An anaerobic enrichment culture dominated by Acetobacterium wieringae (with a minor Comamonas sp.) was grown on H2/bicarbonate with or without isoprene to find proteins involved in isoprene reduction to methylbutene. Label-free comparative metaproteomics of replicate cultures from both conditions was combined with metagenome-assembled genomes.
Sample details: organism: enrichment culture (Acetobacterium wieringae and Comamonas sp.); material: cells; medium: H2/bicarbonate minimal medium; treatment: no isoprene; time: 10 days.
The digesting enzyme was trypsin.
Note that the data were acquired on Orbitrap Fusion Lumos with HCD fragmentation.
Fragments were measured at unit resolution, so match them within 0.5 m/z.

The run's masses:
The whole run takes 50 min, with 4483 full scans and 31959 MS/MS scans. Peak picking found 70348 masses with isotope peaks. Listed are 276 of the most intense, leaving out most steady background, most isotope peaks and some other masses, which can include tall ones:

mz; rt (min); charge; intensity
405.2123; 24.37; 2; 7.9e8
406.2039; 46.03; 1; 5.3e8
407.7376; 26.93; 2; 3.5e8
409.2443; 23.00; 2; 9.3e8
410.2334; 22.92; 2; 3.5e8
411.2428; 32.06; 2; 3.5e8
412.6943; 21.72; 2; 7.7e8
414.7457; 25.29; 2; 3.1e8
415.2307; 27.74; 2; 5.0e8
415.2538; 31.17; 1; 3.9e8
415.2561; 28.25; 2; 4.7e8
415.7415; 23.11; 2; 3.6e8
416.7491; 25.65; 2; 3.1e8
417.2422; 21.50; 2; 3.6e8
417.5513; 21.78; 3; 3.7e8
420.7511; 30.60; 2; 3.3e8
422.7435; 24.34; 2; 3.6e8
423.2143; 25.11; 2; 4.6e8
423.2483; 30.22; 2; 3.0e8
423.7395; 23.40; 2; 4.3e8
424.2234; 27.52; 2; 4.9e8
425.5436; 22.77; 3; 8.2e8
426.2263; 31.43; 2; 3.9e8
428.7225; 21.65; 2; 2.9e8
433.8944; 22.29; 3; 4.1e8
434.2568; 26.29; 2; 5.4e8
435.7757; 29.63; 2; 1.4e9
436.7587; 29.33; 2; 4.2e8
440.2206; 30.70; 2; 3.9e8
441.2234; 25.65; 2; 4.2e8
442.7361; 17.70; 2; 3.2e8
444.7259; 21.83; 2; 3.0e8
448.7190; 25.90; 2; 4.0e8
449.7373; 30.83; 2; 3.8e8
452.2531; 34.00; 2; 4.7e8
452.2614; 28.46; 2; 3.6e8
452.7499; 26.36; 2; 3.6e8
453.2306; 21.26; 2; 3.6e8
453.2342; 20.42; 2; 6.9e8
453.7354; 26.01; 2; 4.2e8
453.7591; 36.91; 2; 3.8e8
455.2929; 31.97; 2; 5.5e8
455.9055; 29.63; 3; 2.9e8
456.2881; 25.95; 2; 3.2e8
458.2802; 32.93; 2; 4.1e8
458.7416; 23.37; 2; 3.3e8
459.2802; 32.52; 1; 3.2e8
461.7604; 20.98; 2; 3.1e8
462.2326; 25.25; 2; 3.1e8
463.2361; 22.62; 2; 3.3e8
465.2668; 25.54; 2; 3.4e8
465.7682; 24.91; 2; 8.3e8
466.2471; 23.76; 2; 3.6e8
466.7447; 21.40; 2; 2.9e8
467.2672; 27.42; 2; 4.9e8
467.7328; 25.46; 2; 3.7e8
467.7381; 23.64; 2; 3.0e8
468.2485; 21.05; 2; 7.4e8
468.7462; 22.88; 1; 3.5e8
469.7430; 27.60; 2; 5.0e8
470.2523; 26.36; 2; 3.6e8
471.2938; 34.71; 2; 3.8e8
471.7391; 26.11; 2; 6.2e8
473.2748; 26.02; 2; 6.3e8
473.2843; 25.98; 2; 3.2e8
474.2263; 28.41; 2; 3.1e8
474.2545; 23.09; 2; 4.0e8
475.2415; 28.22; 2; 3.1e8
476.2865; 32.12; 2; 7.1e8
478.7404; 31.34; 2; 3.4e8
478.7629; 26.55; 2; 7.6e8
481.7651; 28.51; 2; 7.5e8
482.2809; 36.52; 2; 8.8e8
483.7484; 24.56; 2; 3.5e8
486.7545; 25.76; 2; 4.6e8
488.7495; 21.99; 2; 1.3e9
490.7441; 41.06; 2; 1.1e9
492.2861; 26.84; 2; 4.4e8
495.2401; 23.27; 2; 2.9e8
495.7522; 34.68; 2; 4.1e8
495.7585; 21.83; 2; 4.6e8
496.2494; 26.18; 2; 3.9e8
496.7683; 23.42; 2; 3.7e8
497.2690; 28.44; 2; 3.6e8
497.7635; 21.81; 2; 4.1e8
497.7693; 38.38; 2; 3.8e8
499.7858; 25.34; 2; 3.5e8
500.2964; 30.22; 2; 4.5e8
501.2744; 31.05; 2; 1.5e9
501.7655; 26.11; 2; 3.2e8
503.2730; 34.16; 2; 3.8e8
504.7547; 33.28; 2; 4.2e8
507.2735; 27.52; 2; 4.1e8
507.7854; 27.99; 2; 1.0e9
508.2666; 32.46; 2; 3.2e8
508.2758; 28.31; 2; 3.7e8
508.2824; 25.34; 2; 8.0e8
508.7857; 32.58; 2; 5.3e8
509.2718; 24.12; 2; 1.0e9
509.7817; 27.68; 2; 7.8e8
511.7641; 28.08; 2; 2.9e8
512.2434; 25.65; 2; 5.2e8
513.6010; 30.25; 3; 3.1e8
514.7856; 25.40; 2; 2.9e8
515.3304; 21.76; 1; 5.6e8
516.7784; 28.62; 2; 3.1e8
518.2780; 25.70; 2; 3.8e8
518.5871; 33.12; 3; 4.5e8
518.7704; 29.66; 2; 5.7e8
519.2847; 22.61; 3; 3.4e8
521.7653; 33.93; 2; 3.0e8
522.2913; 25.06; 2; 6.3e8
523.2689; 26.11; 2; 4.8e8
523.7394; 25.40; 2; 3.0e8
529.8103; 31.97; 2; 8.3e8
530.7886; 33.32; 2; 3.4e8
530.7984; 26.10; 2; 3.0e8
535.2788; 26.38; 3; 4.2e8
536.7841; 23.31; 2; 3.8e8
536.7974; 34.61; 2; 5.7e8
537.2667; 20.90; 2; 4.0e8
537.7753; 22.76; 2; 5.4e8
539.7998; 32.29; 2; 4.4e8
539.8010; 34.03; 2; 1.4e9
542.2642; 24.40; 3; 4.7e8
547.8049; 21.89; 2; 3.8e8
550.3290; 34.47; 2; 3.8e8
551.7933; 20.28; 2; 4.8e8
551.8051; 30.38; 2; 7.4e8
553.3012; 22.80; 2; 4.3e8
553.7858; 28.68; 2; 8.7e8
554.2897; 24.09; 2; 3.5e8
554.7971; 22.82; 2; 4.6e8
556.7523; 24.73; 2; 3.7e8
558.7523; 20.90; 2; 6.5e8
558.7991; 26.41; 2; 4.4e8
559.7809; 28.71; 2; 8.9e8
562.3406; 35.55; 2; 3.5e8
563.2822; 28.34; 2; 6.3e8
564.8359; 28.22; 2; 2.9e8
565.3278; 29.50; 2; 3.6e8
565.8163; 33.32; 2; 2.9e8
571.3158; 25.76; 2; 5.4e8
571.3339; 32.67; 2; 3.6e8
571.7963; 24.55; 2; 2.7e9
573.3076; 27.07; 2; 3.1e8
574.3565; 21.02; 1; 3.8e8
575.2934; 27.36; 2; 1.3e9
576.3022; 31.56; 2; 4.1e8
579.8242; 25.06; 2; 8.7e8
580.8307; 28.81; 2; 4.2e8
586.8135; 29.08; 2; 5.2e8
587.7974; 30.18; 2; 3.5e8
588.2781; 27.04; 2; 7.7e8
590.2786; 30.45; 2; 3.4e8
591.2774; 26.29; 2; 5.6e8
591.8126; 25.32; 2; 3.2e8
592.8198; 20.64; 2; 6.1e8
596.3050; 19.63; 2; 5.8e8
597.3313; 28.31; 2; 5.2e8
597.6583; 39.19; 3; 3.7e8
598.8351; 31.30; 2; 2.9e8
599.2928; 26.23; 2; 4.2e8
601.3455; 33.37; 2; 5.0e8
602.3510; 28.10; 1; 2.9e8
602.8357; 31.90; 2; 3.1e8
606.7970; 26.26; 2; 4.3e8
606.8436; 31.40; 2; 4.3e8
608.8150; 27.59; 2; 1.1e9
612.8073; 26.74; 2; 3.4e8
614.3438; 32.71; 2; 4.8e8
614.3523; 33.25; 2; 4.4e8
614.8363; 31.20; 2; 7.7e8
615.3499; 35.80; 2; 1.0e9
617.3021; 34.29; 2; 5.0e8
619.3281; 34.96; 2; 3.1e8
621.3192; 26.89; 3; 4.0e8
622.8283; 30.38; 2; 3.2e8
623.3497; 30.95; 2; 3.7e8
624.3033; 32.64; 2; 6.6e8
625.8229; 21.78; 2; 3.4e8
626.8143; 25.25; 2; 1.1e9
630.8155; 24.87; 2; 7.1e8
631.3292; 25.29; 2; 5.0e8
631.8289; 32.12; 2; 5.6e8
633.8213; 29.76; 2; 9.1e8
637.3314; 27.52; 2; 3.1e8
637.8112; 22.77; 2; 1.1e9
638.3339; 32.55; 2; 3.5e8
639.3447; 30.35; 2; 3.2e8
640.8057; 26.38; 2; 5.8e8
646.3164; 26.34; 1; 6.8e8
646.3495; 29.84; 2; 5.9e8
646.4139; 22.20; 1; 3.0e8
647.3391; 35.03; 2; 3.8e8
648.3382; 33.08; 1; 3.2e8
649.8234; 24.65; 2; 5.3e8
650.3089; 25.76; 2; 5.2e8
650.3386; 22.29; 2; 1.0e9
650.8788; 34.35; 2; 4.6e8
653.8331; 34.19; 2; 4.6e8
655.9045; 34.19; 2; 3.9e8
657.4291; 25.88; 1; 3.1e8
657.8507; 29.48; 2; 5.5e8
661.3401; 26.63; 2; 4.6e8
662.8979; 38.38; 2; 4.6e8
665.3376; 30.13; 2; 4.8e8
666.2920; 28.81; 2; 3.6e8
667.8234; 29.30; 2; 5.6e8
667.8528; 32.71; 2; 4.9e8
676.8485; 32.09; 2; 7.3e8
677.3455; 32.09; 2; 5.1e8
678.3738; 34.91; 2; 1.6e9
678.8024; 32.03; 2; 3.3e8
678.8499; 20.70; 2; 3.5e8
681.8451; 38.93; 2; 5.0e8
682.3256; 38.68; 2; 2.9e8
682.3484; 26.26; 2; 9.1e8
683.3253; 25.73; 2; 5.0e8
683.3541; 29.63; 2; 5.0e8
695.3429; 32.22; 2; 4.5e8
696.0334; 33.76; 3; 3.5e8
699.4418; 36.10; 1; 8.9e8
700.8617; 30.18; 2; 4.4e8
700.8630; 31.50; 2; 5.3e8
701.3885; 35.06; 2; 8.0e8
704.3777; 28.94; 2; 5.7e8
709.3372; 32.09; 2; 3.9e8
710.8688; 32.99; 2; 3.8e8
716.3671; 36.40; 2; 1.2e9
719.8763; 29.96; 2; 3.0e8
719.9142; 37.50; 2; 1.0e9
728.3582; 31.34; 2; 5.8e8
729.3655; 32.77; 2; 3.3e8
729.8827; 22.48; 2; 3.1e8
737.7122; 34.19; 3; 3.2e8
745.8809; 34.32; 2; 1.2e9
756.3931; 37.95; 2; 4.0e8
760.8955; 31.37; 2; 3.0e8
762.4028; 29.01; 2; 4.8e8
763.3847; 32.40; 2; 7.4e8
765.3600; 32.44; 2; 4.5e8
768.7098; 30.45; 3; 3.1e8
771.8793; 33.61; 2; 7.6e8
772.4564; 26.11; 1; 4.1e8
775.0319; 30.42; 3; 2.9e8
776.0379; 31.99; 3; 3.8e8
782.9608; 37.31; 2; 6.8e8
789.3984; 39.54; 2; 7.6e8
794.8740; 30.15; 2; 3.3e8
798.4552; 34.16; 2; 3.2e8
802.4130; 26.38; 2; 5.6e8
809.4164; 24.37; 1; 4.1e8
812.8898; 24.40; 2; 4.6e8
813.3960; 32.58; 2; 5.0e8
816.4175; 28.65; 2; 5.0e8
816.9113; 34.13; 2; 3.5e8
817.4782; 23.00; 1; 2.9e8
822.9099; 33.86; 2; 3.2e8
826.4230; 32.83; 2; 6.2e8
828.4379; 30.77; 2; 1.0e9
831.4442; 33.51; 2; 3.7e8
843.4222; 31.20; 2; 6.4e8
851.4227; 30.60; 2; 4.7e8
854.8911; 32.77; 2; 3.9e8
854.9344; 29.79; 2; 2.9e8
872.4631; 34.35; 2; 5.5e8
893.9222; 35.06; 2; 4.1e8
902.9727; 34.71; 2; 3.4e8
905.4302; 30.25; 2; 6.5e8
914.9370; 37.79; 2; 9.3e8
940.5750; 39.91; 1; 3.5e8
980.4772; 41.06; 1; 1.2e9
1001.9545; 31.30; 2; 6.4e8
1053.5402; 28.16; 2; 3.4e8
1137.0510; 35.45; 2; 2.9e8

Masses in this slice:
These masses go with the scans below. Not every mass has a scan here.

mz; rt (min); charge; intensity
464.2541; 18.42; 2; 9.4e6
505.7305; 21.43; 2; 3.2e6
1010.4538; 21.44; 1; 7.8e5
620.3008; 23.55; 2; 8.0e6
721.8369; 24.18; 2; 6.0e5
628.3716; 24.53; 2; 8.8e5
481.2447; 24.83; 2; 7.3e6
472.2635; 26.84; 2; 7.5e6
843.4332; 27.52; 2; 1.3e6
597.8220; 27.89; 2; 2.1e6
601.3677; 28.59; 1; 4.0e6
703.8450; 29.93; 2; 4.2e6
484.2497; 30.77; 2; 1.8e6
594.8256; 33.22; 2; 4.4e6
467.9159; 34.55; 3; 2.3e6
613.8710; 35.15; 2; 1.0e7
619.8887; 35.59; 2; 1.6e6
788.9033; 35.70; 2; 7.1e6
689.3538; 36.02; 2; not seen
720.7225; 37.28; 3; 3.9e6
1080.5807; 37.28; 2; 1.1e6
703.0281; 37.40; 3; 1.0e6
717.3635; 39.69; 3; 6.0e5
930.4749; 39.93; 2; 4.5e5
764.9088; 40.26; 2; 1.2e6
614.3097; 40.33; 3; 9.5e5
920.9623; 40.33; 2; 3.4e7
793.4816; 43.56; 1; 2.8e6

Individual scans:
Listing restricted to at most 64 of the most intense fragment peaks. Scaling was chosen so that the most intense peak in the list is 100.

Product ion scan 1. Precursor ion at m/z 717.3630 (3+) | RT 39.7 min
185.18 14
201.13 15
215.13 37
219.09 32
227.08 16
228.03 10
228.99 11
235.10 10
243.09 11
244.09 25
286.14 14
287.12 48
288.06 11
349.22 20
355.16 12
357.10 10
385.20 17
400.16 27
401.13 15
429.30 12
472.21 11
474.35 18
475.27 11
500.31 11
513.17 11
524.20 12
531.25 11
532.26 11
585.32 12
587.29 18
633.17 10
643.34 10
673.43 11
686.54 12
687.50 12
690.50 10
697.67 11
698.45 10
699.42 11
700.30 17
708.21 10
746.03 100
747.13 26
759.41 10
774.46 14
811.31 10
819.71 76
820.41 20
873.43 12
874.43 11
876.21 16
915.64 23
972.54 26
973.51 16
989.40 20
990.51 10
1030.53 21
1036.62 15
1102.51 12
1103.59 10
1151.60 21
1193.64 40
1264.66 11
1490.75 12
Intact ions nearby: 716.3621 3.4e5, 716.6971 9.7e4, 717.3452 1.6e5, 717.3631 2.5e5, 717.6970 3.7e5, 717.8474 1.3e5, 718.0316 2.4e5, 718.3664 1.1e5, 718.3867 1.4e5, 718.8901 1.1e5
Matches:
* [Carbamyl]-DQLIFPEIDYDKVEQVR (low, 45%)
Ions assigned: b(2) at 287.12 | b(3) at 400.16 | b(8) 2+ at 500.31 | b(4) or y(4)-H2O at 513.17 | y(4) at 531.25 | y(10) 2+ at 633.17 | b(5)-NH3 at 643.34 | y(11) 2+ at 697.67 | y(12) 2+ at 746.03 | y(13) 2+ at 819.71 | y(7) at 873.43 | y(14) 2+ at 876.21 | y(8) at 1036.62 | y(9) at 1151.60 | y(10) at 1264.66 | y(12) at 1490.75

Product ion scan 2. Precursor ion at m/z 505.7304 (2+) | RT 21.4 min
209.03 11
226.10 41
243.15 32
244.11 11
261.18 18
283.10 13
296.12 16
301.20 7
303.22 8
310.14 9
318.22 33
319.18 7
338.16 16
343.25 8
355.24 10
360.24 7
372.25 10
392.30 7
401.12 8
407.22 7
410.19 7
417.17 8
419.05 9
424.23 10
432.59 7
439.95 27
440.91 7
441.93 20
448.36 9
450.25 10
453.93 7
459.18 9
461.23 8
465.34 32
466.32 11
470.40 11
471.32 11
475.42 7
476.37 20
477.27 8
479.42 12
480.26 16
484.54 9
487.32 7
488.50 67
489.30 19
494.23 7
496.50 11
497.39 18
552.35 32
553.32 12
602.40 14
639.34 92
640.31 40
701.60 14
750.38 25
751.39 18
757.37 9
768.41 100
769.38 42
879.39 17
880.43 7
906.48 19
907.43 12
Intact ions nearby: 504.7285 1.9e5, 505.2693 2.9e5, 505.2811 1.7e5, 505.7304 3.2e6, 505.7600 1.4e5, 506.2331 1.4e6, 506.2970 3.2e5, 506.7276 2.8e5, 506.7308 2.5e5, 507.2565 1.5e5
Matches:
* NQESSFGNK (high, 99%)
Ions assigned: b(2)-NH3 at 226.10 | b(2) at 243.15 | y(2) at 261.18 | y(3)-NH3 at 301.20 | y(3) at 318.22 | b(3)-NH3 at 355.24 | b(3) at 372.25 | b(4) at 459.18 | y(4) at 465.34 | y(4) M+1 at 466.32 | y(5) at 552.35 | y(5) M+1 at 553.32 | y(6) at 639.34 | y(6) M+1 at 640.31 | b(7) at 750.38 | y(7) at 768.41 | y(7) M+1 at 769.38 | y(8)-NH3 at 879.39 | y(8)-NH3 M+1 at 880.43

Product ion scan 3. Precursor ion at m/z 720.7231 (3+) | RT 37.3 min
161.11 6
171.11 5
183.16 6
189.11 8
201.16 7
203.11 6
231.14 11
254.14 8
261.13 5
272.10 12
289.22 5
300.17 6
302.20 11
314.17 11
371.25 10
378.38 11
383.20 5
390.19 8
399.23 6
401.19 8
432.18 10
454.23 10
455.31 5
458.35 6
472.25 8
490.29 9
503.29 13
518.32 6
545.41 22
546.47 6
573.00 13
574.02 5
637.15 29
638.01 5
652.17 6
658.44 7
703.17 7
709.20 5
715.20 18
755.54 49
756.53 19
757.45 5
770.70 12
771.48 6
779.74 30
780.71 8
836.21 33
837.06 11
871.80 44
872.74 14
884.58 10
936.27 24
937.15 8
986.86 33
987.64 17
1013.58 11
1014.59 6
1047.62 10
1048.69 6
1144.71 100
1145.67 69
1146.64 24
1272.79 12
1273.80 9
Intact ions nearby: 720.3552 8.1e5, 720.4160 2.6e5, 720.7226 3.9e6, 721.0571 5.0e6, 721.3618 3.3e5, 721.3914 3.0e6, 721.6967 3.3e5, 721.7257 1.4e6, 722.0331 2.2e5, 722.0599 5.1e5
Matches:
* STTEAIQ[Deamidated]GVKPYEPLSLLGR (fairly high, 90%)
Ions assigned: a(2) at 161.11 | b(2)-H2O at 171.11 | b(2) at 189.11 | b(3)-H2O at 272.10 | b(6) 2+ at 302.20 | y(7) 2+ at 378.38 | b(4)-H2O at 401.19 | y(4) at 458.35 | b(5)-H2O at 472.25 | b(5) at 490.29 | y(5) at 545.41 | y(5) M+1 at 546.47 | y(10) 2+ at 573.00 | y(11) 2+ at 637.15 | y(6) at 658.44 | y(7) at 755.54 | y(7) M+1 at 756.53 | y(14)-H2O 2+ at 770.70 | y(14) 2+ at 779.74 | y(15) 2+ at 836.21 | y(16) 2+ at 871.80 | y(8) at 884.58 | y(17) 2+ at 936.27 | y(18) 2+ at 986.86 | y(9) at 1047.62 | y(9) M+1 at 1048.69 | y(10) at 1144.71 | y(10) M+1 at 1145.67 | y(11) at 1272.79 | y(11) M+1 at 1273.80

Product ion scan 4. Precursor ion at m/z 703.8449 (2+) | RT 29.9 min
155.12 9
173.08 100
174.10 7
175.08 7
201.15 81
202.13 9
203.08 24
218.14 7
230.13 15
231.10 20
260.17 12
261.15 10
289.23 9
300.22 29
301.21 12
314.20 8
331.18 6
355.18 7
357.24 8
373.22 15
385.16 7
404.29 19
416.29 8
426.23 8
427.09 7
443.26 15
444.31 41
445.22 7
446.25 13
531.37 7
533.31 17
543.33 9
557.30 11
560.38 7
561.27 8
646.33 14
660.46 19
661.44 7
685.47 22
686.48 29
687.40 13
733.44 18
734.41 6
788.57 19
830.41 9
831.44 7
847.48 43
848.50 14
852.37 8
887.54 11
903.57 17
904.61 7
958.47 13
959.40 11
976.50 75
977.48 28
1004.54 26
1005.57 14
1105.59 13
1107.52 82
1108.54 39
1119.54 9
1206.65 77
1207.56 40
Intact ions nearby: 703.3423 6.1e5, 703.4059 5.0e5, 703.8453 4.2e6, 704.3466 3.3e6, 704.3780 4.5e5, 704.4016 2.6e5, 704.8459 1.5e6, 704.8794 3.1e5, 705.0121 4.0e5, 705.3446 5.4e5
Matches:
* TVVMENSLEDAAK (high, 99%)
Ions assigned: a(2) at 173.08 | b(2) at 201.15 | y(2) at 218.14 | y(3) at 289.23 | b(3) at 300.22 | y(4) at 404.29 | y(5) at 533.31 | b(5)-NH3 at 543.33 | b(5) at 560.38 | y(6) at 646.33 | y(7) at 733.44 | y(7) M+1 at 734.41 | y(8)-NH3 at 830.41 | y(8) at 847.48 | y(8) M+1 at 848.50 | y(9)-H2O at 958.47 | y(9) at 976.50 | y(9) M+1 at 977.48 | y(10) at 1107.52 | y(10) M+1 at 1108.54 | y(11) at 1206.65 | y(11) M+1 at 1207.56

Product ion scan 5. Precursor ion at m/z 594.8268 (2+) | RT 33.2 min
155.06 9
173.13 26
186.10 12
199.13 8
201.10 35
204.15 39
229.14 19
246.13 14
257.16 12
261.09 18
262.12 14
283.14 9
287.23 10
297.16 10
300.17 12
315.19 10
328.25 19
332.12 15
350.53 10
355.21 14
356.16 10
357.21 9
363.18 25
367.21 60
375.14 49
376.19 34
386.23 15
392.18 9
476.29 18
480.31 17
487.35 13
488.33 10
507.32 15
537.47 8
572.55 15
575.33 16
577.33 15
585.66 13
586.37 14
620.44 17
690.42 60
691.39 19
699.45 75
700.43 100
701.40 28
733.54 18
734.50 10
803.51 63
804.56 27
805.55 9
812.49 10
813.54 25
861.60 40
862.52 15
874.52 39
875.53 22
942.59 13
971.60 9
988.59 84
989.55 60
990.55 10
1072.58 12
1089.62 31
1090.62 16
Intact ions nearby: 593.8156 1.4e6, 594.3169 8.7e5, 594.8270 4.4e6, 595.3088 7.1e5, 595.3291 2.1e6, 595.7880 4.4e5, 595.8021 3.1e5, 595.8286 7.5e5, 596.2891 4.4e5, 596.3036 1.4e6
Matches:
* VTNAIDVLTDK (high, 99%)
Ions assigned: a(2) at 173.13 | b(2) at 201.10 | y(2) at 262.12 | a(3) at 287.23 | b(3)-H2O at 297.16 | b(3) at 315.19 | y(3) at 363.18 | b(4) at 386.23 | y(4) at 476.29 | y(5) at 575.33 | y(6) at 690.42 | y(6) M+1 at 691.39 | y(7) at 803.51 | y(7) M+1 at 804.56 | y(8) at 874.52 | y(8) M+1 at 875.53 | y(9) at 988.59 | y(9) M+1 at 989.55 | y(10)-NH3 at 1072.58 | y(10) at 1089.62 | y(10) M+1 at 1090.62

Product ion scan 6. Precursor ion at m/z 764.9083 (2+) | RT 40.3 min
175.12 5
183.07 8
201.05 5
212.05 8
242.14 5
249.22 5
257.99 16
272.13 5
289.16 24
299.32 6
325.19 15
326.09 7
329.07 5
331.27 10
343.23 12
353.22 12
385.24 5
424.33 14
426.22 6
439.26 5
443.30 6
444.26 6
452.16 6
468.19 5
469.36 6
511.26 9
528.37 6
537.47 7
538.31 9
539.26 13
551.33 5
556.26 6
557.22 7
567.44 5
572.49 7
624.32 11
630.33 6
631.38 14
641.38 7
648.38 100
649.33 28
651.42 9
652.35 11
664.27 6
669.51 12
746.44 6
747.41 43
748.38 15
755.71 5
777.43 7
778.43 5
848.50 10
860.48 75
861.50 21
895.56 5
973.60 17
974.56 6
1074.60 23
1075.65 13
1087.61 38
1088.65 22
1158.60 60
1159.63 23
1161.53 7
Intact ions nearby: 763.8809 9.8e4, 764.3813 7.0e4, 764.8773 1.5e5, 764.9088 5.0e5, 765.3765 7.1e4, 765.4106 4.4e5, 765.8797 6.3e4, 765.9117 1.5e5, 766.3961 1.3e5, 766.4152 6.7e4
Matches:
* EAGIANILVPFDNR (high, 99%)
Ions assigned: y(1) at 175.12 | b(2)-H2O at 183.07 | b(2) at 201.05 | b(3) at 257.99 | y(2)-NH3 at 272.13 | y(2) at 289.16 | a(4) at 343.23 | b(4)-H2O at 353.22 | b(5)-H2O at 424.33 | a(6) at 528.37 | b(6)-H2O at 538.31 | b(6)-NH3 at 539.26 | y(4) at 551.33 | b(6) at 556.26 | y(5)-H2O at 630.33 | y(5)-NH3 at 631.38 | a(7) at 641.38 | y(5) at 648.38 | y(5) M+1 at 649.33 | b(7)-H2O at 651.42 | b(7)-NH3 at 652.35 | b(7) at 669.51 | y(6) at 747.41 | y(6) M+1 at 748.38 | y(7) at 860.48 | y(7) M+1 at 861.50 | y(8) at 973.60 | y(8) M+1 at 974.56 | y(9) at 1087.61 | y(9) M+1 at 1088.65 | y(10) at 1158.60 | y(10) M+1 at 1159.63

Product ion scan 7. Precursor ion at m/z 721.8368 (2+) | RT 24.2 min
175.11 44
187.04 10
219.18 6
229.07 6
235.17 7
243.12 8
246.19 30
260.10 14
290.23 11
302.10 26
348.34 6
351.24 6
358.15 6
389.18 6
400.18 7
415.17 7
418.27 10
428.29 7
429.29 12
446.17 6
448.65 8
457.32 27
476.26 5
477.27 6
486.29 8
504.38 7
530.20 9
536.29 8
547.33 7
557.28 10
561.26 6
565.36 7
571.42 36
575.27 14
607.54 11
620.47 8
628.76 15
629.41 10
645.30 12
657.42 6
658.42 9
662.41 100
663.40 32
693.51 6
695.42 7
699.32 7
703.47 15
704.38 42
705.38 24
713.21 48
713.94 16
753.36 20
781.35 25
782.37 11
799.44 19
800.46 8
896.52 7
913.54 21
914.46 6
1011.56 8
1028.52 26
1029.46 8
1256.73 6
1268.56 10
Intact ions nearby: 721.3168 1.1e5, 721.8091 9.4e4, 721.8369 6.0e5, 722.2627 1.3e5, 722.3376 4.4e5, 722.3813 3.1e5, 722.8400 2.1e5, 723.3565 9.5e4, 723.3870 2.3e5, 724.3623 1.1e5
Matches:
* GEDLDNHPFKDR (high, 99%)
Ions assigned: y(1) at 175.11 | b(2) at 187.04 | y(2) at 290.23 | b(3) at 302.10 | b(4) at 415.17 | y(3) at 418.27 | y(7) 2+ at 457.32 | b(5) at 530.20 | y(4)-H2O at 547.33 | y(4) at 565.36 | y(9) 2+ at 571.42 | y(10) 2+ at 628.76 | y(5)-NH3 at 645.30 | y(5) at 662.41 | y(5) M+1 at 663.40 | y(11) 2+ at 693.51 | p-H2O 2+ at 713.21 | a(7) at 753.36 | b(7) at 781.35 | b(7) M+1 at 782.37 | y(6) at 799.44 | y(6) M+1 at 800.46 | y(7)-NH3 at 896.52 | y(7) at 913.54 | y(7) M+1 at 914.46 | y(8)-NH3 at 1011.56 | y(8) at 1028.52 | y(8) M+1 at 1029.46 | y(10) at 1256.73 | b(11) at 1268.56

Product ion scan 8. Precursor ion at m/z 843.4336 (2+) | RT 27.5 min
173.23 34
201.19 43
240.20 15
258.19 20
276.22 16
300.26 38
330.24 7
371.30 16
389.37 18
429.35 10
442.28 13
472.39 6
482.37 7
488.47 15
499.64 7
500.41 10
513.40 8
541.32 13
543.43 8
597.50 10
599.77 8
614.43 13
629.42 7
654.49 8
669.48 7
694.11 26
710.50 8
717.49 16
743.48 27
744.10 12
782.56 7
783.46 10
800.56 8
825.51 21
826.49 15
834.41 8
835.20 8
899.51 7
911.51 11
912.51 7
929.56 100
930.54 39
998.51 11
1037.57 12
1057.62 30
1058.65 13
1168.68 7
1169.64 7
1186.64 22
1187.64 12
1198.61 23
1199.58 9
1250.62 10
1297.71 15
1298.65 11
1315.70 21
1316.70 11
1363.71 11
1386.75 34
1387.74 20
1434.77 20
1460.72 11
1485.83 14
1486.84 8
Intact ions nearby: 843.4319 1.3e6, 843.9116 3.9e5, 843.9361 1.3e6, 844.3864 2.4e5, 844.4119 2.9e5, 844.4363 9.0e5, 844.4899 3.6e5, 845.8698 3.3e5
Matches:
* SIVAEEKPDNDVLEK (high, 99%)
Ions assigned: a(2) at 173.23 | b(2) at 201.19 | y(2)-H2O at 258.19 | y(2) at 276.22 | b(3) at 300.26 | b(4) at 371.30 | y(3) at 389.37 | a(5) at 472.39 | b(5)-H2O at 482.37 | y(4) at 488.47 | b(5) at 500.41 | b(11) 2+ at 599.77 | b(6) at 629.42 | y(12) 2+ at 694.11 | y(6) at 717.49 | y(13) 2+ at 743.48 | p-H2O 2+ at 834.41 | y(8)-H2O at 911.51 | y(8) at 929.56 | y(8) M+1 at 930.54 | y(9) at 1057.62 | y(9) M+1 at 1058.65 | y(10)-H2O at 1168.68 | y(10)-NH3 at 1169.64 | y(10) at 1186.64 | y(10) M+1 at 1187.64 | b(11) at 1198.61 | b(11) M+1 at 1199.58 | b(12) at 1297.71 | y(11) at 1315.70 | y(11) M+1 at 1316.70 | y(12) at 1386.75 | y(12) M+1 at 1387.74 | y(13) at 1485.83 | y(13) M+1 at 1486.84

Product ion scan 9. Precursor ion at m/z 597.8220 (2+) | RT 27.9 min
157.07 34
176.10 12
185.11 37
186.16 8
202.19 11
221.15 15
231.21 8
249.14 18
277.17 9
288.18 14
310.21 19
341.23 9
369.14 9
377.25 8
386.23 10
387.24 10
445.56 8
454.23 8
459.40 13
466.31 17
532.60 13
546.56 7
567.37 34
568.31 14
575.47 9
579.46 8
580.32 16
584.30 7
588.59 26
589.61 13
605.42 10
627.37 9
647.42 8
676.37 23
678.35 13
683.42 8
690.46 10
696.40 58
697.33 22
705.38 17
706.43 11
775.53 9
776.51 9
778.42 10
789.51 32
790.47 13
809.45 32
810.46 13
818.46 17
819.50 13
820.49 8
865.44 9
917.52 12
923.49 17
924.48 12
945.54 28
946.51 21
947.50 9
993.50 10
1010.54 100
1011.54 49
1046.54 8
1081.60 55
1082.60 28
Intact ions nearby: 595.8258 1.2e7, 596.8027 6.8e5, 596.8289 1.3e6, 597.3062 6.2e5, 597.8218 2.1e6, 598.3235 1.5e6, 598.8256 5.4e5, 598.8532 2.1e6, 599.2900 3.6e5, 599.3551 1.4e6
Matches:
* IASNIETGVYK (high, 99%)
Ions assigned: a(2) at 157.07 | b(2) at 185.11 | y(2) at 310.21 | b(4)-NH3 at 369.14 | b(4) at 386.23 | y(4) at 466.31 | y(5) at 567.37 | y(5) M+1 at 568.31 | y(6)-H2O at 678.35 | y(6) at 696.40 | y(6) M+1 at 697.33 | y(7) at 809.45 | y(7) M+1 at 810.46 | y(8) at 923.49 | y(8) M+1 at 924.48 | y(9)-NH3 at 993.50 | y(9) at 1010.54 | y(9) M+1 at 1011.54 | y(10) at 1081.60 | y(10) M+1 at 1082.60

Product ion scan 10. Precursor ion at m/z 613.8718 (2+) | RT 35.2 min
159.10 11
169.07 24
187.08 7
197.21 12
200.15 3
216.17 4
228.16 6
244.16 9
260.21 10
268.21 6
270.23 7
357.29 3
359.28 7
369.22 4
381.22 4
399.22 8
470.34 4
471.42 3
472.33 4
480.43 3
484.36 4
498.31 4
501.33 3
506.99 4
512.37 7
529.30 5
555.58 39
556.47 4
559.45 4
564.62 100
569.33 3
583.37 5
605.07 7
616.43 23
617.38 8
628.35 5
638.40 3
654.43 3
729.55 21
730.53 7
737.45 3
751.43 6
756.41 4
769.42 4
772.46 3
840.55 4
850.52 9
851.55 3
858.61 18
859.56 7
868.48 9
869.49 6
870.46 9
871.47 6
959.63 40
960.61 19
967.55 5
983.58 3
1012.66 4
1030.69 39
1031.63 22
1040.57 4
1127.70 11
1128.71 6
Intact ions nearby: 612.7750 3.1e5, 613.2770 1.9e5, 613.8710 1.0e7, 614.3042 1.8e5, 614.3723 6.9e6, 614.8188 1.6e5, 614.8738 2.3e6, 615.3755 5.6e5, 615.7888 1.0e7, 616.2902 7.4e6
Matches:
* VPATELGSIVIK (high, 99%)
Ions assigned: a(2) at 169.07 | b(2) at 197.21 | y(2) at 260.21 | b(3) at 268.21 | y(3) at 359.28 | b(4) at 369.22 | a(5) at 470.34 | y(4) at 472.33 | b(5) at 498.31 | y(11)-H2O 2+ at 555.58 | y(5) at 559.45 | y(11) 2+ at 564.62 | a(6) at 583.37 | y(6) at 616.43 | y(6) M+1 at 617.38 | y(7) at 729.55 | y(7) M+1 at 730.53 | b(8)-H2O at 737.45 | b(9)-H2O at 850.52 | b(9)-H2O M+1 at 851.55 | y(8) at 858.61 | y(8) M+1 at 859.56 | b(9) at 868.48 | b(9) M+1 at 869.49 | y(9) at 959.63 | y(9) M+1 at 960.61 | b(10) at 967.55 | y(10)-H2O at 1012.66 | y(10) at 1030.69 | y(10) M+1 at 1031.63 | y(11) at 1127.70 | y(11) M+1 at 1128.71

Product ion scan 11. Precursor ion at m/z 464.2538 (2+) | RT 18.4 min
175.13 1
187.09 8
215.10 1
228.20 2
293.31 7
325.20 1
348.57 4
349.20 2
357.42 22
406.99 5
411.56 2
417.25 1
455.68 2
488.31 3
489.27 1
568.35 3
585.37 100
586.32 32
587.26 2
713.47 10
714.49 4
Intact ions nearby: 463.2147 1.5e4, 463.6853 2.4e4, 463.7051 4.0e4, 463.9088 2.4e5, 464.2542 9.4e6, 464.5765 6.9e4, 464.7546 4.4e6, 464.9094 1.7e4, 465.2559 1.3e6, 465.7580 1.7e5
Matches:
* DVKPANQR (high, 99%)
Ions assigned: y(1) at 175.13 | a(2) at 187.09 | b(2) at 215.10 | y(5) 2+ at 293.31 | b(3)-H2O at 325.20 | y(6) 2+ at 357.42 | y(7) 2+ at 406.99 | y(3) at 417.25 | y(4) at 488.31 | y(4) M+1 at 489.27 | y(5)-NH3 at 568.35 | y(5) at 585.37 | y(5) M+1 at 586.32 | y(6) at 713.47 | y(6) M+1 at 714.49

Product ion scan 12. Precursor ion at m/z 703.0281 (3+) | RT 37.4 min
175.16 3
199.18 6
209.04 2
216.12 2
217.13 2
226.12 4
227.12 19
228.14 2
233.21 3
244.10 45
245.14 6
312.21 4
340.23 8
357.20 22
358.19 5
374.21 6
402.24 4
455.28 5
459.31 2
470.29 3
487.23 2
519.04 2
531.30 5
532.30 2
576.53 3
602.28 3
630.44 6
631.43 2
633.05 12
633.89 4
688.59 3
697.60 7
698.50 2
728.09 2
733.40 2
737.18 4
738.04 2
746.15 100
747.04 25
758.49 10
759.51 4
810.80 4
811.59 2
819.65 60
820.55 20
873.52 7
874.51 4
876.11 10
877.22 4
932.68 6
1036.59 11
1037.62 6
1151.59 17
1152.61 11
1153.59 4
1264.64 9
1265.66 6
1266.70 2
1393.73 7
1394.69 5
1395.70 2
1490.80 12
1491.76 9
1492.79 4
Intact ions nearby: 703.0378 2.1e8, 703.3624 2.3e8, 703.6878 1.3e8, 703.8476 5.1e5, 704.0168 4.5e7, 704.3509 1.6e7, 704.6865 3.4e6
Matches:
* DQLIFPEIDYDKVEQVR (high, 99%)
Ions assigned: y(1) at 175.16 | a(2) at 216.12 | b(2)-H2O at 226.12 | b(2)-NH3 at 227.12 | b(2) at 244.10 | b(3) at 357.20 | b(3) M+1 at 358.19 | y(3) at 402.24 | b(4) at 470.29 | y(8) 2+ at 519.04 | y(4) at 531.30 | y(4) M+1 at 532.30 | y(9) 2+ at 576.53 | y(5) at 630.44 | y(5) M+1 at 631.43 | y(10) 2+ at 633.05 | y(11) 2+ at 697.60 | y(12) 2+ at 746.15 | y(6) at 758.49 | y(6) M+1 at 759.51 | y(13) 2+ at 819.65 | y(7) at 873.52 | y(7) M+1 at 874.51 | y(14) 2+ at 876.11 | y(15) 2+ at 932.68 | y(8) at 1036.59 | y(8) M+1 at 1037.62 | y(9) at 1151.59 | y(9) M+1 at 1152.61 | y(10) at 1264.64 | y(10) M+1 at 1265.66 | y(11) at 1393.73 | y(11) M+1 at 1394.69 | y(12) at 1490.80 | y(12) M+1 at 1491.76

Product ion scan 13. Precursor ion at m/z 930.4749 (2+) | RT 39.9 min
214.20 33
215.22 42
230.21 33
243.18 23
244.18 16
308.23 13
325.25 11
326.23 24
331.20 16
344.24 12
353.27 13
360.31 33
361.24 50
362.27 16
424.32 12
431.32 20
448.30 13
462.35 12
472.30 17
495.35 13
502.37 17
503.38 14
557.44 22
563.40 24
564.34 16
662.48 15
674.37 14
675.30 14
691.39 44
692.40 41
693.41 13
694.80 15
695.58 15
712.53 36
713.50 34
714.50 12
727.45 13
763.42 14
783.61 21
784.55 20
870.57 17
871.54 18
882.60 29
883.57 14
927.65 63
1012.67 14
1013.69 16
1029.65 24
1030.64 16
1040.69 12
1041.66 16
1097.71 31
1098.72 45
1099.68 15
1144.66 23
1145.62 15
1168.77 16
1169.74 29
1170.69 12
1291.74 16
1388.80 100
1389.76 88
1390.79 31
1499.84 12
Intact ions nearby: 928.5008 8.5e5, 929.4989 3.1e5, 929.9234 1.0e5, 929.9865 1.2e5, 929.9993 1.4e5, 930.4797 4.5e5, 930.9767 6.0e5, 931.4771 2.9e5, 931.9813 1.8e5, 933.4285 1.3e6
Matches:
* EITQPFDFGYVTTTLK (high, 99%)
Ions assigned: a(2) at 215.22 | b(2) at 243.18 | b(3)-H2O at 326.23 | b(3) at 344.24 | y(3) at 361.24 | y(3) M+1 at 362.27 | y(4) at 462.35 | b(4) at 472.30 | y(5) at 563.40 | y(6) at 662.48 | y(8) at 882.60 | y(8) M+1 at 883.57 | y(9) at 1029.65 | y(9) M+1 at 1030.64 | y(10) at 1144.66 | y(10) M+1 at 1145.62 | y(11) at 1291.74 | y(12) at 1388.80 | y(12) M+1 at 1389.76 | b(13) or y(13)-NH3 at 1499.84

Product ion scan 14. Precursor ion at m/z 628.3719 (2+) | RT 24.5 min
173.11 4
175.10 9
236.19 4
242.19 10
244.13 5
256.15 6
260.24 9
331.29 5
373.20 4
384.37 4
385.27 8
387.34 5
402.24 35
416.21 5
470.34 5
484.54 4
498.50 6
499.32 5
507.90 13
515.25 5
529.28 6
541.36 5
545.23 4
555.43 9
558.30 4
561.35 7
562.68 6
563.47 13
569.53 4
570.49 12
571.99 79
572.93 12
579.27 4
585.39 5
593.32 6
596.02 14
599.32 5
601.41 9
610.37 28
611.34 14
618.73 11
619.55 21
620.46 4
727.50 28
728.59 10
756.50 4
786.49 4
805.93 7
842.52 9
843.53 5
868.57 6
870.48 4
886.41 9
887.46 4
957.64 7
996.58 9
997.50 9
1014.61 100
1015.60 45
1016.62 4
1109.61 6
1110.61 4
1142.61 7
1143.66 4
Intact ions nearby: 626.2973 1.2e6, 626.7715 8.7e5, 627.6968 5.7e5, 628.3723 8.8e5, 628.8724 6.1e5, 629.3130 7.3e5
Matches:
* IKGDDTRPLLK (high, 99%)
Ions assigned: b(2) at 242.19 | y(2) at 260.24 | y(3) at 373.20 | y(4) at 470.34 | y(9) 2+ at 507.90 | b(5) at 529.28 | b(10) 2+ at 555.43 | y(10) 2+ at 571.99 | p-H2O 2+ at 619.55 | y(6) at 727.50 | y(6) M+1 at 728.59 | b(7) at 786.49 | y(7) at 842.52 | y(7) M+1 at 843.53 | y(8) at 957.64 | b(9) at 996.58 | y(9)-NH3 at 997.50 | y(9) at 1014.61 | y(9) M+1 at 1015.60 | b(10) at 1109.61 | b(10) M+1 at 1110.61 | y(10) at 1142.61 | y(10) M+1 at 1143.66

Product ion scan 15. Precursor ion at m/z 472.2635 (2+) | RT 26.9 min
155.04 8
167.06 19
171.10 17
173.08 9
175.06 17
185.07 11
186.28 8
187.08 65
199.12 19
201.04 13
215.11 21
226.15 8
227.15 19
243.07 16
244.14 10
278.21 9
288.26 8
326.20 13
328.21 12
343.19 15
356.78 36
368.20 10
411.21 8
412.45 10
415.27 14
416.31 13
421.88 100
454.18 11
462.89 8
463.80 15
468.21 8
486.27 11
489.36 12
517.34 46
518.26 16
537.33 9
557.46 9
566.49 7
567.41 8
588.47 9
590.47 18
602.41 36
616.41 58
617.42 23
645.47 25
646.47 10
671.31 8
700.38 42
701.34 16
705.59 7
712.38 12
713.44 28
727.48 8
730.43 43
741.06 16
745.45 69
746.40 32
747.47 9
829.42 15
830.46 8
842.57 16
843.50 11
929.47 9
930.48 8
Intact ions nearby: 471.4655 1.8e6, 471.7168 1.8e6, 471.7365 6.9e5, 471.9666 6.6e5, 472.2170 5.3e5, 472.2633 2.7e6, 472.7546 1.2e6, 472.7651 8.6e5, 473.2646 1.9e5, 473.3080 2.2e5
Matches:
* TPEVTQLR (high, 98%)
Ions assigned: a(2) at 171.10 | y(1) at 175.06 | b(2) at 199.12 | y(2) at 288.26 | b(3) at 328.21 | y(3) at 416.31 | y(7) 2+ at 421.88 | y(4) at 517.34 | y(4) M+1 at 518.26 | y(5) at 616.41 | y(5) M+1 at 617.42 | y(6)-H2O at 727.48 | y(6) at 745.45 | y(6) M+1 at 746.40 | y(7) at 842.57 | y(7) M+1 at 843.50

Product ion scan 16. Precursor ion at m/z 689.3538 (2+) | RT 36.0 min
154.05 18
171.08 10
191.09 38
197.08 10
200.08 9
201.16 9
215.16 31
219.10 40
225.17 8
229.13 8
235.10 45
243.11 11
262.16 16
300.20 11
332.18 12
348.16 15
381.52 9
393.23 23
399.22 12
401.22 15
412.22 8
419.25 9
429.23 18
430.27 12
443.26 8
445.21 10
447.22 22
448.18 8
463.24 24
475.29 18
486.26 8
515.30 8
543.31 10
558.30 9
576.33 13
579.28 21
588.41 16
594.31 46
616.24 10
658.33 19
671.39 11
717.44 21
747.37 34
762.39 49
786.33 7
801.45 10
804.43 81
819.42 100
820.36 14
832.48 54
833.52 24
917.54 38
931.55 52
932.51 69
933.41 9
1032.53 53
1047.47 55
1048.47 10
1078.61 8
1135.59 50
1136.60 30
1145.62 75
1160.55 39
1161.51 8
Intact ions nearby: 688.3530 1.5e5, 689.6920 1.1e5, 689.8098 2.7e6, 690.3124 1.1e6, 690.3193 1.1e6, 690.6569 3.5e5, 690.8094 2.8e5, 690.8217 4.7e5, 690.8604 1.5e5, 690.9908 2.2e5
Matches:
* EIGFVDELGSGVR (high, 99%)
Ions assigned: a(2) at 215.16 | b(2)-H2O at 225.17 | b(2) at 243.11 | b(3) at 300.20 | y(4)-NH3 at 401.22 | a(4) at 419.25 | b(4)-H2O at 429.23 | b(4) at 447.22 | b(4) M+1 at 448.18 | y(5) at 475.29 | y(6) at 588.41 | y(7) at 717.44 | y(8) at 832.48 | y(8) M+1 at 833.52 | y(9) at 931.55 | b(10) at 1047.47 | b(10) M+1 at 1048.47 | y(10) at 1078.61 | y(11) at 1135.59 | y(11) M+1 at 1136.60

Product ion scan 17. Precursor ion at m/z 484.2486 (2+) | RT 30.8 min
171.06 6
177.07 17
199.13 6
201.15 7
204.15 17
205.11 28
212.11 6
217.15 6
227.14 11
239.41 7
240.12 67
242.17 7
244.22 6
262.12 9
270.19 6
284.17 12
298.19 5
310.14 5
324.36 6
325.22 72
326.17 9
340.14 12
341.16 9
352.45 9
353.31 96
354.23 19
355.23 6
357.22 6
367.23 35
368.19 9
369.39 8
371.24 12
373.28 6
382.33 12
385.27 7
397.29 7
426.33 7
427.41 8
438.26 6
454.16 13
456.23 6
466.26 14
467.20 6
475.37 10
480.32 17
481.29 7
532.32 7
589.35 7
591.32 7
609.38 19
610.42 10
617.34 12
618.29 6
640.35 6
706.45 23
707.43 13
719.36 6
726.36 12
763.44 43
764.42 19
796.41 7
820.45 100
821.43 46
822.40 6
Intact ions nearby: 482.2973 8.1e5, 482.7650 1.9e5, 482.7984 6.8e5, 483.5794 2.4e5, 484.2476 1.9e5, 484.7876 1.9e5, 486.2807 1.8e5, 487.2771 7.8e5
Matches:
* FGGPELYGK (high, 99%)
Ions assigned: a(2) at 177.07 | y(2) at 204.15 | b(2) at 205.11 | b(3)-H2O at 244.22 | b(3) at 262.12 | y(3) at 367.23 | y(3) M+1 at 368.19 | y(7) 2+ at 382.33 | p-H2O 2+ at 475.37 | y(4) at 480.32 | y(4) M+1 at 481.29 | y(5)-H2O at 591.32 | y(5) at 609.38 | y(5) M+1 at 610.42 | y(6) at 706.45 | y(6) M+1 at 707.43 | y(7) at 763.44 | y(8) at 820.45

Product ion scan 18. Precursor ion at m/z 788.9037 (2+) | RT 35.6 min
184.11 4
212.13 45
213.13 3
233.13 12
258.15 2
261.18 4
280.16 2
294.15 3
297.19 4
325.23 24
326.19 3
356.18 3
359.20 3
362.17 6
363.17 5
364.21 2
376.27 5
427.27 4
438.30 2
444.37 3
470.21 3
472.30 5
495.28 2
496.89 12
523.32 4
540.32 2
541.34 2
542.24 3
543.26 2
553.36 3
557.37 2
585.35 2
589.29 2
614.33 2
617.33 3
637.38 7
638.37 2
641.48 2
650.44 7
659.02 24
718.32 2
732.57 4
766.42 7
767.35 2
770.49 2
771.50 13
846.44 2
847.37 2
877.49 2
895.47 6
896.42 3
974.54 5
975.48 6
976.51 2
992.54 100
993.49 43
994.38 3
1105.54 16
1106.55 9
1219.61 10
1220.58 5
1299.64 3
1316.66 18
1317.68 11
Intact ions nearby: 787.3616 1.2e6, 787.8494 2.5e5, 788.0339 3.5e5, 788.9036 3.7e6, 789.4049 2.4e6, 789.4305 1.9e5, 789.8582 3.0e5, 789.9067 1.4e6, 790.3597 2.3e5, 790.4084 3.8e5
Matches:
* IFPNLPEENFTQK (high, 99%)
Ions assigned: a(2) at 233.13 | y(2)-NH3 at 258.15 | b(2) at 261.18 | y(3)-NH3 at 359.20 | y(3) at 376.27 | a(4) at 444.37 | b(4) at 472.30 | y(8) 2+ at 496.89 | y(4) at 523.32 | y(9) 2+ at 553.36 | a(5) at 557.37 | b(5) at 585.35 | y(5) at 637.38 | y(5) M+1 at 638.37 | y(11) 2+ at 659.02 | y(12) 2+ at 732.57 | y(6) at 766.42 | y(6) M+1 at 767.35 | y(7)-H2O at 877.49 | y(7) at 895.47 | y(7) M+1 at 896.42 | y(8)-H2O at 974.54 | y(8)-NH3 at 975.48 | y(8)-NH3 M+1 at 976.51 | y(8) at 992.54 | y(8) M+1 at 993.49 | y(9) at 1105.54 | y(9) M+1 at 1106.55 | y(10) at 1219.61 | y(10) M+1 at 1220.58 | y(11)-NH3 at 1299.64 | y(11) at 1316.66 | y(11) M+1 at 1317.68

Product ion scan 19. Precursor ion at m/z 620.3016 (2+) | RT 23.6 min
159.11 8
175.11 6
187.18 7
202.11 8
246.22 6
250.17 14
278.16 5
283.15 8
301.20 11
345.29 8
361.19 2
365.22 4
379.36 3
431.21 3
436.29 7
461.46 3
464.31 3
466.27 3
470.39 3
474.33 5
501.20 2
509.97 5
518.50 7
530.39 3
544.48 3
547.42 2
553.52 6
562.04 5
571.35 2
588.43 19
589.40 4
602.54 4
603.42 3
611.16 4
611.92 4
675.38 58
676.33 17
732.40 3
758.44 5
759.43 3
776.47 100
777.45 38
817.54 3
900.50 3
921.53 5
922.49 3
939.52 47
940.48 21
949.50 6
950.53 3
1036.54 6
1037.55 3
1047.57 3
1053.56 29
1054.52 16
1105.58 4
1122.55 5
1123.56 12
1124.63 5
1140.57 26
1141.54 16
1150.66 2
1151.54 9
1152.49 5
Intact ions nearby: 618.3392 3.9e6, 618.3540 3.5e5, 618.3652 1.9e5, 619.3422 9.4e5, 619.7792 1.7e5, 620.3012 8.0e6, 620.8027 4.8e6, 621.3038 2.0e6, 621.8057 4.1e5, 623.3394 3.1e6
Matches:
* VSNYTSNEVAR (high, 99%)
Ions assigned: a(2) at 159.11 | y(1) at 175.11 | b(2) at 187.18 | y(2) at 246.22 | b(3)-H2O at 283.15 | b(3) at 301.20 | y(3) at 345.29 | a(4) at 436.29 | b(4) at 464.31 | y(8) 2+ at 470.39 | y(4) at 474.33 | y(5) at 588.43 | y(5) M+1 at 589.40 | y(6) at 675.38 | y(6) M+1 at 676.33 | y(7)-H2O at 758.44 | y(7) at 776.47 | y(7) M+1 at 777.45 | y(8)-H2O at 921.53 | y(8) at 939.52 | y(8) M+1 at 940.48 | y(9)-NH3 at 1036.54 | b(10)-H2O at 1047.57 | y(9) at 1053.56 | y(9) M+1 at 1054.52 | y(10)-H2O at 1122.55 | y(10)-NH3 at 1123.56 | y(10)-NH3 M+1 at 1124.63 | y(10) at 1140.57 | y(10) M+1 at 1141.54

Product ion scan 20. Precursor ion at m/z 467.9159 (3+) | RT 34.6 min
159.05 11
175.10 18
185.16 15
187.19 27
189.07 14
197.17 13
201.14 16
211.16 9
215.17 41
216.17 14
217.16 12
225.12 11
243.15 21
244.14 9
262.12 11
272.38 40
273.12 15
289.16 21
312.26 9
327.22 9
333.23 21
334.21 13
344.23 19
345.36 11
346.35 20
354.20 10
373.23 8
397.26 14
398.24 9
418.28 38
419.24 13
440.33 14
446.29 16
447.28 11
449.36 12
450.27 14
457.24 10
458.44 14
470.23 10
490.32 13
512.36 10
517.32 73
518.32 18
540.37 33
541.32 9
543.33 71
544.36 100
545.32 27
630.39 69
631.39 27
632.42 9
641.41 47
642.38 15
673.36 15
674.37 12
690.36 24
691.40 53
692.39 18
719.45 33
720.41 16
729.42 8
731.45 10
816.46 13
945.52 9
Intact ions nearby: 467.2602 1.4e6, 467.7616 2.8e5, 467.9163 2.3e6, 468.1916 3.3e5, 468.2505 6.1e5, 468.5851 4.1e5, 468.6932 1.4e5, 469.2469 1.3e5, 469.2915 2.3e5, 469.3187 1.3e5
Matches:
* SANAIESVLVENR (high, 99%)
Ions assigned: b(2) at 159.05 | y(1) at 175.10 | b(3) at 273.12 | y(2) at 289.16 | b(4) at 344.23 | y(3) at 418.28 | y(3) M+1 at 419.24 | b(5) at 457.24 | y(4) at 517.32 | y(4) M+1 at 518.32 | y(5) at 630.39 | y(5) M+1 at 631.39 | b(7) at 673.36 | y(6) at 729.42 | y(7) at 816.46 | y(8) at 945.52

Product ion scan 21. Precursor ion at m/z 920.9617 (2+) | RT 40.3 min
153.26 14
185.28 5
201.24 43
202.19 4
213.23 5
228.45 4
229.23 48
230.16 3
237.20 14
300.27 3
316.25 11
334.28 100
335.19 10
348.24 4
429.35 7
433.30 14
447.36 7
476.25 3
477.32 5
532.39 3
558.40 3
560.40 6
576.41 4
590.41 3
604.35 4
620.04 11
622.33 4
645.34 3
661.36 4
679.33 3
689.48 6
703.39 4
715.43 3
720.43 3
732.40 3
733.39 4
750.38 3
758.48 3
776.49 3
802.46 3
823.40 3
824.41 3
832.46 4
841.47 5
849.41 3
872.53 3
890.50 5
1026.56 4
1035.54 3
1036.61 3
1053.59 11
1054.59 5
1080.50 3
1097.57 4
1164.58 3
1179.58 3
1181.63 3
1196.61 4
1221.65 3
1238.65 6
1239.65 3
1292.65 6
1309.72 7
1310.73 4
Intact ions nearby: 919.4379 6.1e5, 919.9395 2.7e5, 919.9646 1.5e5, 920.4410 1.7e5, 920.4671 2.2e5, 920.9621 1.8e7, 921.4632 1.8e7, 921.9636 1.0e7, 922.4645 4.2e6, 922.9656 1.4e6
Matches:
* VISFIESNYQGAVVPMS (high, 99%)
Ions assigned: a(2) at 185.28 | b(2) at 213.23 | y(2) at 237.20 | b(3) at 300.27 | y(3)-H2O at 316.25 | y(3) at 334.28 | b(4)-H2O at 429.35 | y(4) at 433.30 | b(4) at 447.36 | b(5) at 560.40 | b(6) at 689.48 | b(7)-H2O at 758.48 | b(7) at 776.49 | b(8)-H2O at 872.53 | b(8) at 890.50 | b(9)-H2O at 1035.54 | b(9) at 1053.59 | b(9) M+1 at 1054.59 | b(10)-NH3 at 1164.58 | b(10) at 1181.63 | b(11)-NH3 at 1221.65 | b(11) at 1238.65 | b(11) M+1 at 1239.65 | b(12)-NH3 at 1292.65 | b(12) at 1309.72 | b(12) M+1 at 1310.73

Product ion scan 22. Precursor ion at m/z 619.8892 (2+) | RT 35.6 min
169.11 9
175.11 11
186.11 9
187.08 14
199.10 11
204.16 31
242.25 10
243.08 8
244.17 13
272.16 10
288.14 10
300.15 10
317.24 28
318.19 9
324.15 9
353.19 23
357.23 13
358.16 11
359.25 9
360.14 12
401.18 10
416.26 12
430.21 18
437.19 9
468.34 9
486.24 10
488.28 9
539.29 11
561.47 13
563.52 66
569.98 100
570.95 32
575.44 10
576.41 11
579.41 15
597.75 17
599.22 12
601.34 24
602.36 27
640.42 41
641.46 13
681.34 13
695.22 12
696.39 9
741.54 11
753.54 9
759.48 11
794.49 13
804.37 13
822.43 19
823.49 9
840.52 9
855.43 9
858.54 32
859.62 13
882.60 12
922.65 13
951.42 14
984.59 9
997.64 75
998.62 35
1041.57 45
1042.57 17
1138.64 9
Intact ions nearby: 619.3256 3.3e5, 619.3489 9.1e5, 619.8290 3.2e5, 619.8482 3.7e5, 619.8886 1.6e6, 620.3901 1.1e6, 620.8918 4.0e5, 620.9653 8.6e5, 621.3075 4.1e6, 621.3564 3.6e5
Matches:
* IKDELPILLGK (high, 99%)
Ions assigned: y(2)-H2O at 186.11 | y(2)-NH3 at 187.08 | y(2) at 204.16 | b(2) at 242.25 | b(5) 2+ or y(3)-NH3 at 300.15 | y(3) at 317.24 | b(3) at 357.23 | y(4) at 430.21 | b(4)-H2O at 468.34 | b(4) at 486.24 | y(10) 2+ at 563.52 | y(6) at 640.42 | y(6) M+1 at 641.46 | y(7) at 753.54 | y(8) at 882.60 | b(8) at 922.65 | y(9) at 997.64 | y(9) M+1 at 998.62

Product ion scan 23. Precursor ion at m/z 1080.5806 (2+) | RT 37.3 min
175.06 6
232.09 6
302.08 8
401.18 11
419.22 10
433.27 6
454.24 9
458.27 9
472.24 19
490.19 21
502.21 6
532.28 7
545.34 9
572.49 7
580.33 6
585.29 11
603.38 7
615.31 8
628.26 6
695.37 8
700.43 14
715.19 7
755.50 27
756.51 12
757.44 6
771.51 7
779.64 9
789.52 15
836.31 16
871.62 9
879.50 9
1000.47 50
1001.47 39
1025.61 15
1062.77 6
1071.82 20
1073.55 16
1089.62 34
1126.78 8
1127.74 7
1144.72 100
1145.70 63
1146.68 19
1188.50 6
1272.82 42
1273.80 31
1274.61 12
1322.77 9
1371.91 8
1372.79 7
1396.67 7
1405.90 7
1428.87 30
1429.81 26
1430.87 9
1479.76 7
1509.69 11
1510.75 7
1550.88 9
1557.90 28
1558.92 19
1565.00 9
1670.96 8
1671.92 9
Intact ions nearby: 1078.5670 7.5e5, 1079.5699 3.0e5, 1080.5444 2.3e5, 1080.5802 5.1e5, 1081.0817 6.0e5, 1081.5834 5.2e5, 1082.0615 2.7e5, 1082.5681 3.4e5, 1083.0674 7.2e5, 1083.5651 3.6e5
The same neutral mass as scan 3, in a different charge state and at about the same time. The peaks in common include scan 3's y(4), y(5), y(7), y(10), y(11), y(14) 2+, y(15) 2+ and y(16) 2+.
Matches:
* STTEAIQ[Deamidated]GVKPYEPLSLLGR (fairly high, 95%)
Ions assigned: y(1) at 175.06 | y(2) at 232.09 | b(4)-H2O at 401.18 | b(4) at 419.22 | y(4) at 458.27 | b(5)-H2O at 472.24 | b(5) at 490.19 | y(5) at 545.34 | b(6)-H2O at 585.29 | b(6) at 603.38 | y(7) at 755.50 | y(7) M+1 at 756.51 | b(8)-H2O at 771.51 | y(14) 2+ at 779.64 | b(8) at 789.52 | y(15) 2+ at 836.31 | y(16) 2+ at 871.62 | p-H2O 2+ at 1071.82 | y(10) at 1144.72 | y(10) M+1 at 1145.70 | y(11) at 1272.82 | y(11) M+1 at 1273.80 | y(12) at 1371.91 | y(12) M+1 at 1372.79 | b(13) at 1405.90 | y(13) at 1428.87 | y(13) M+1 at 1429.81 | y(14) at 1557.90 | y(14) M+1 at 1558.92 | y(15) at 1670.96 | y(15) M+1 at 1671.92

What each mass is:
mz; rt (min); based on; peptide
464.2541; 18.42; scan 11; DVKPANQR
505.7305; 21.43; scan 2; NQESSFGNK
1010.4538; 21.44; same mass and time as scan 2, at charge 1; NQESSFGNK
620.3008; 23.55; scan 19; VSNYTSNEVAR
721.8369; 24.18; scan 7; GEDLDNHPFKDR
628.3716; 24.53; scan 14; IKGDDTRPLLK
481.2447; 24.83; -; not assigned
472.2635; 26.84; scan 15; TPEVTQLR
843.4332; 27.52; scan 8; SIVAEEKPDNDVLEK
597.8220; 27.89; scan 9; IASNIETGVYK
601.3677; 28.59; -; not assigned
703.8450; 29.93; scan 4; TVVMENSLEDAAK
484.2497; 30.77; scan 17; FGGPELYGK
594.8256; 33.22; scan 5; VTNAIDVLTDK
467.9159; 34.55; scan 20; SANAIESVLVENR
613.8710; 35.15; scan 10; VPATELGSIVIK
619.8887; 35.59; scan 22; IKDELPILLGK
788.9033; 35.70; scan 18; IFPNLPEENFTQK
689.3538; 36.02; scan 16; EIGFVDELGSGVR
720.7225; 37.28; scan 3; STTEAIQ[Deamidated]GVKPYEPLSLLGR
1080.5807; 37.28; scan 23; STTEAIQ[Deamidated]GVKPYEPLSLLGR
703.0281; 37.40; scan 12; DQLIFPEIDYDKVEQVR
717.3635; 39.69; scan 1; [Carbamyl]-DQLIFPEIDYDKVEQVR (only a guess)
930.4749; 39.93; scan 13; EITQPFDFGYVTTTLK
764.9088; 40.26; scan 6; EAGIANILVPFDNR
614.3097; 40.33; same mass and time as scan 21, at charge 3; VISFIESNYQGAVVPMS
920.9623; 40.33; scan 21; VISFIESNYQGAVVPMS
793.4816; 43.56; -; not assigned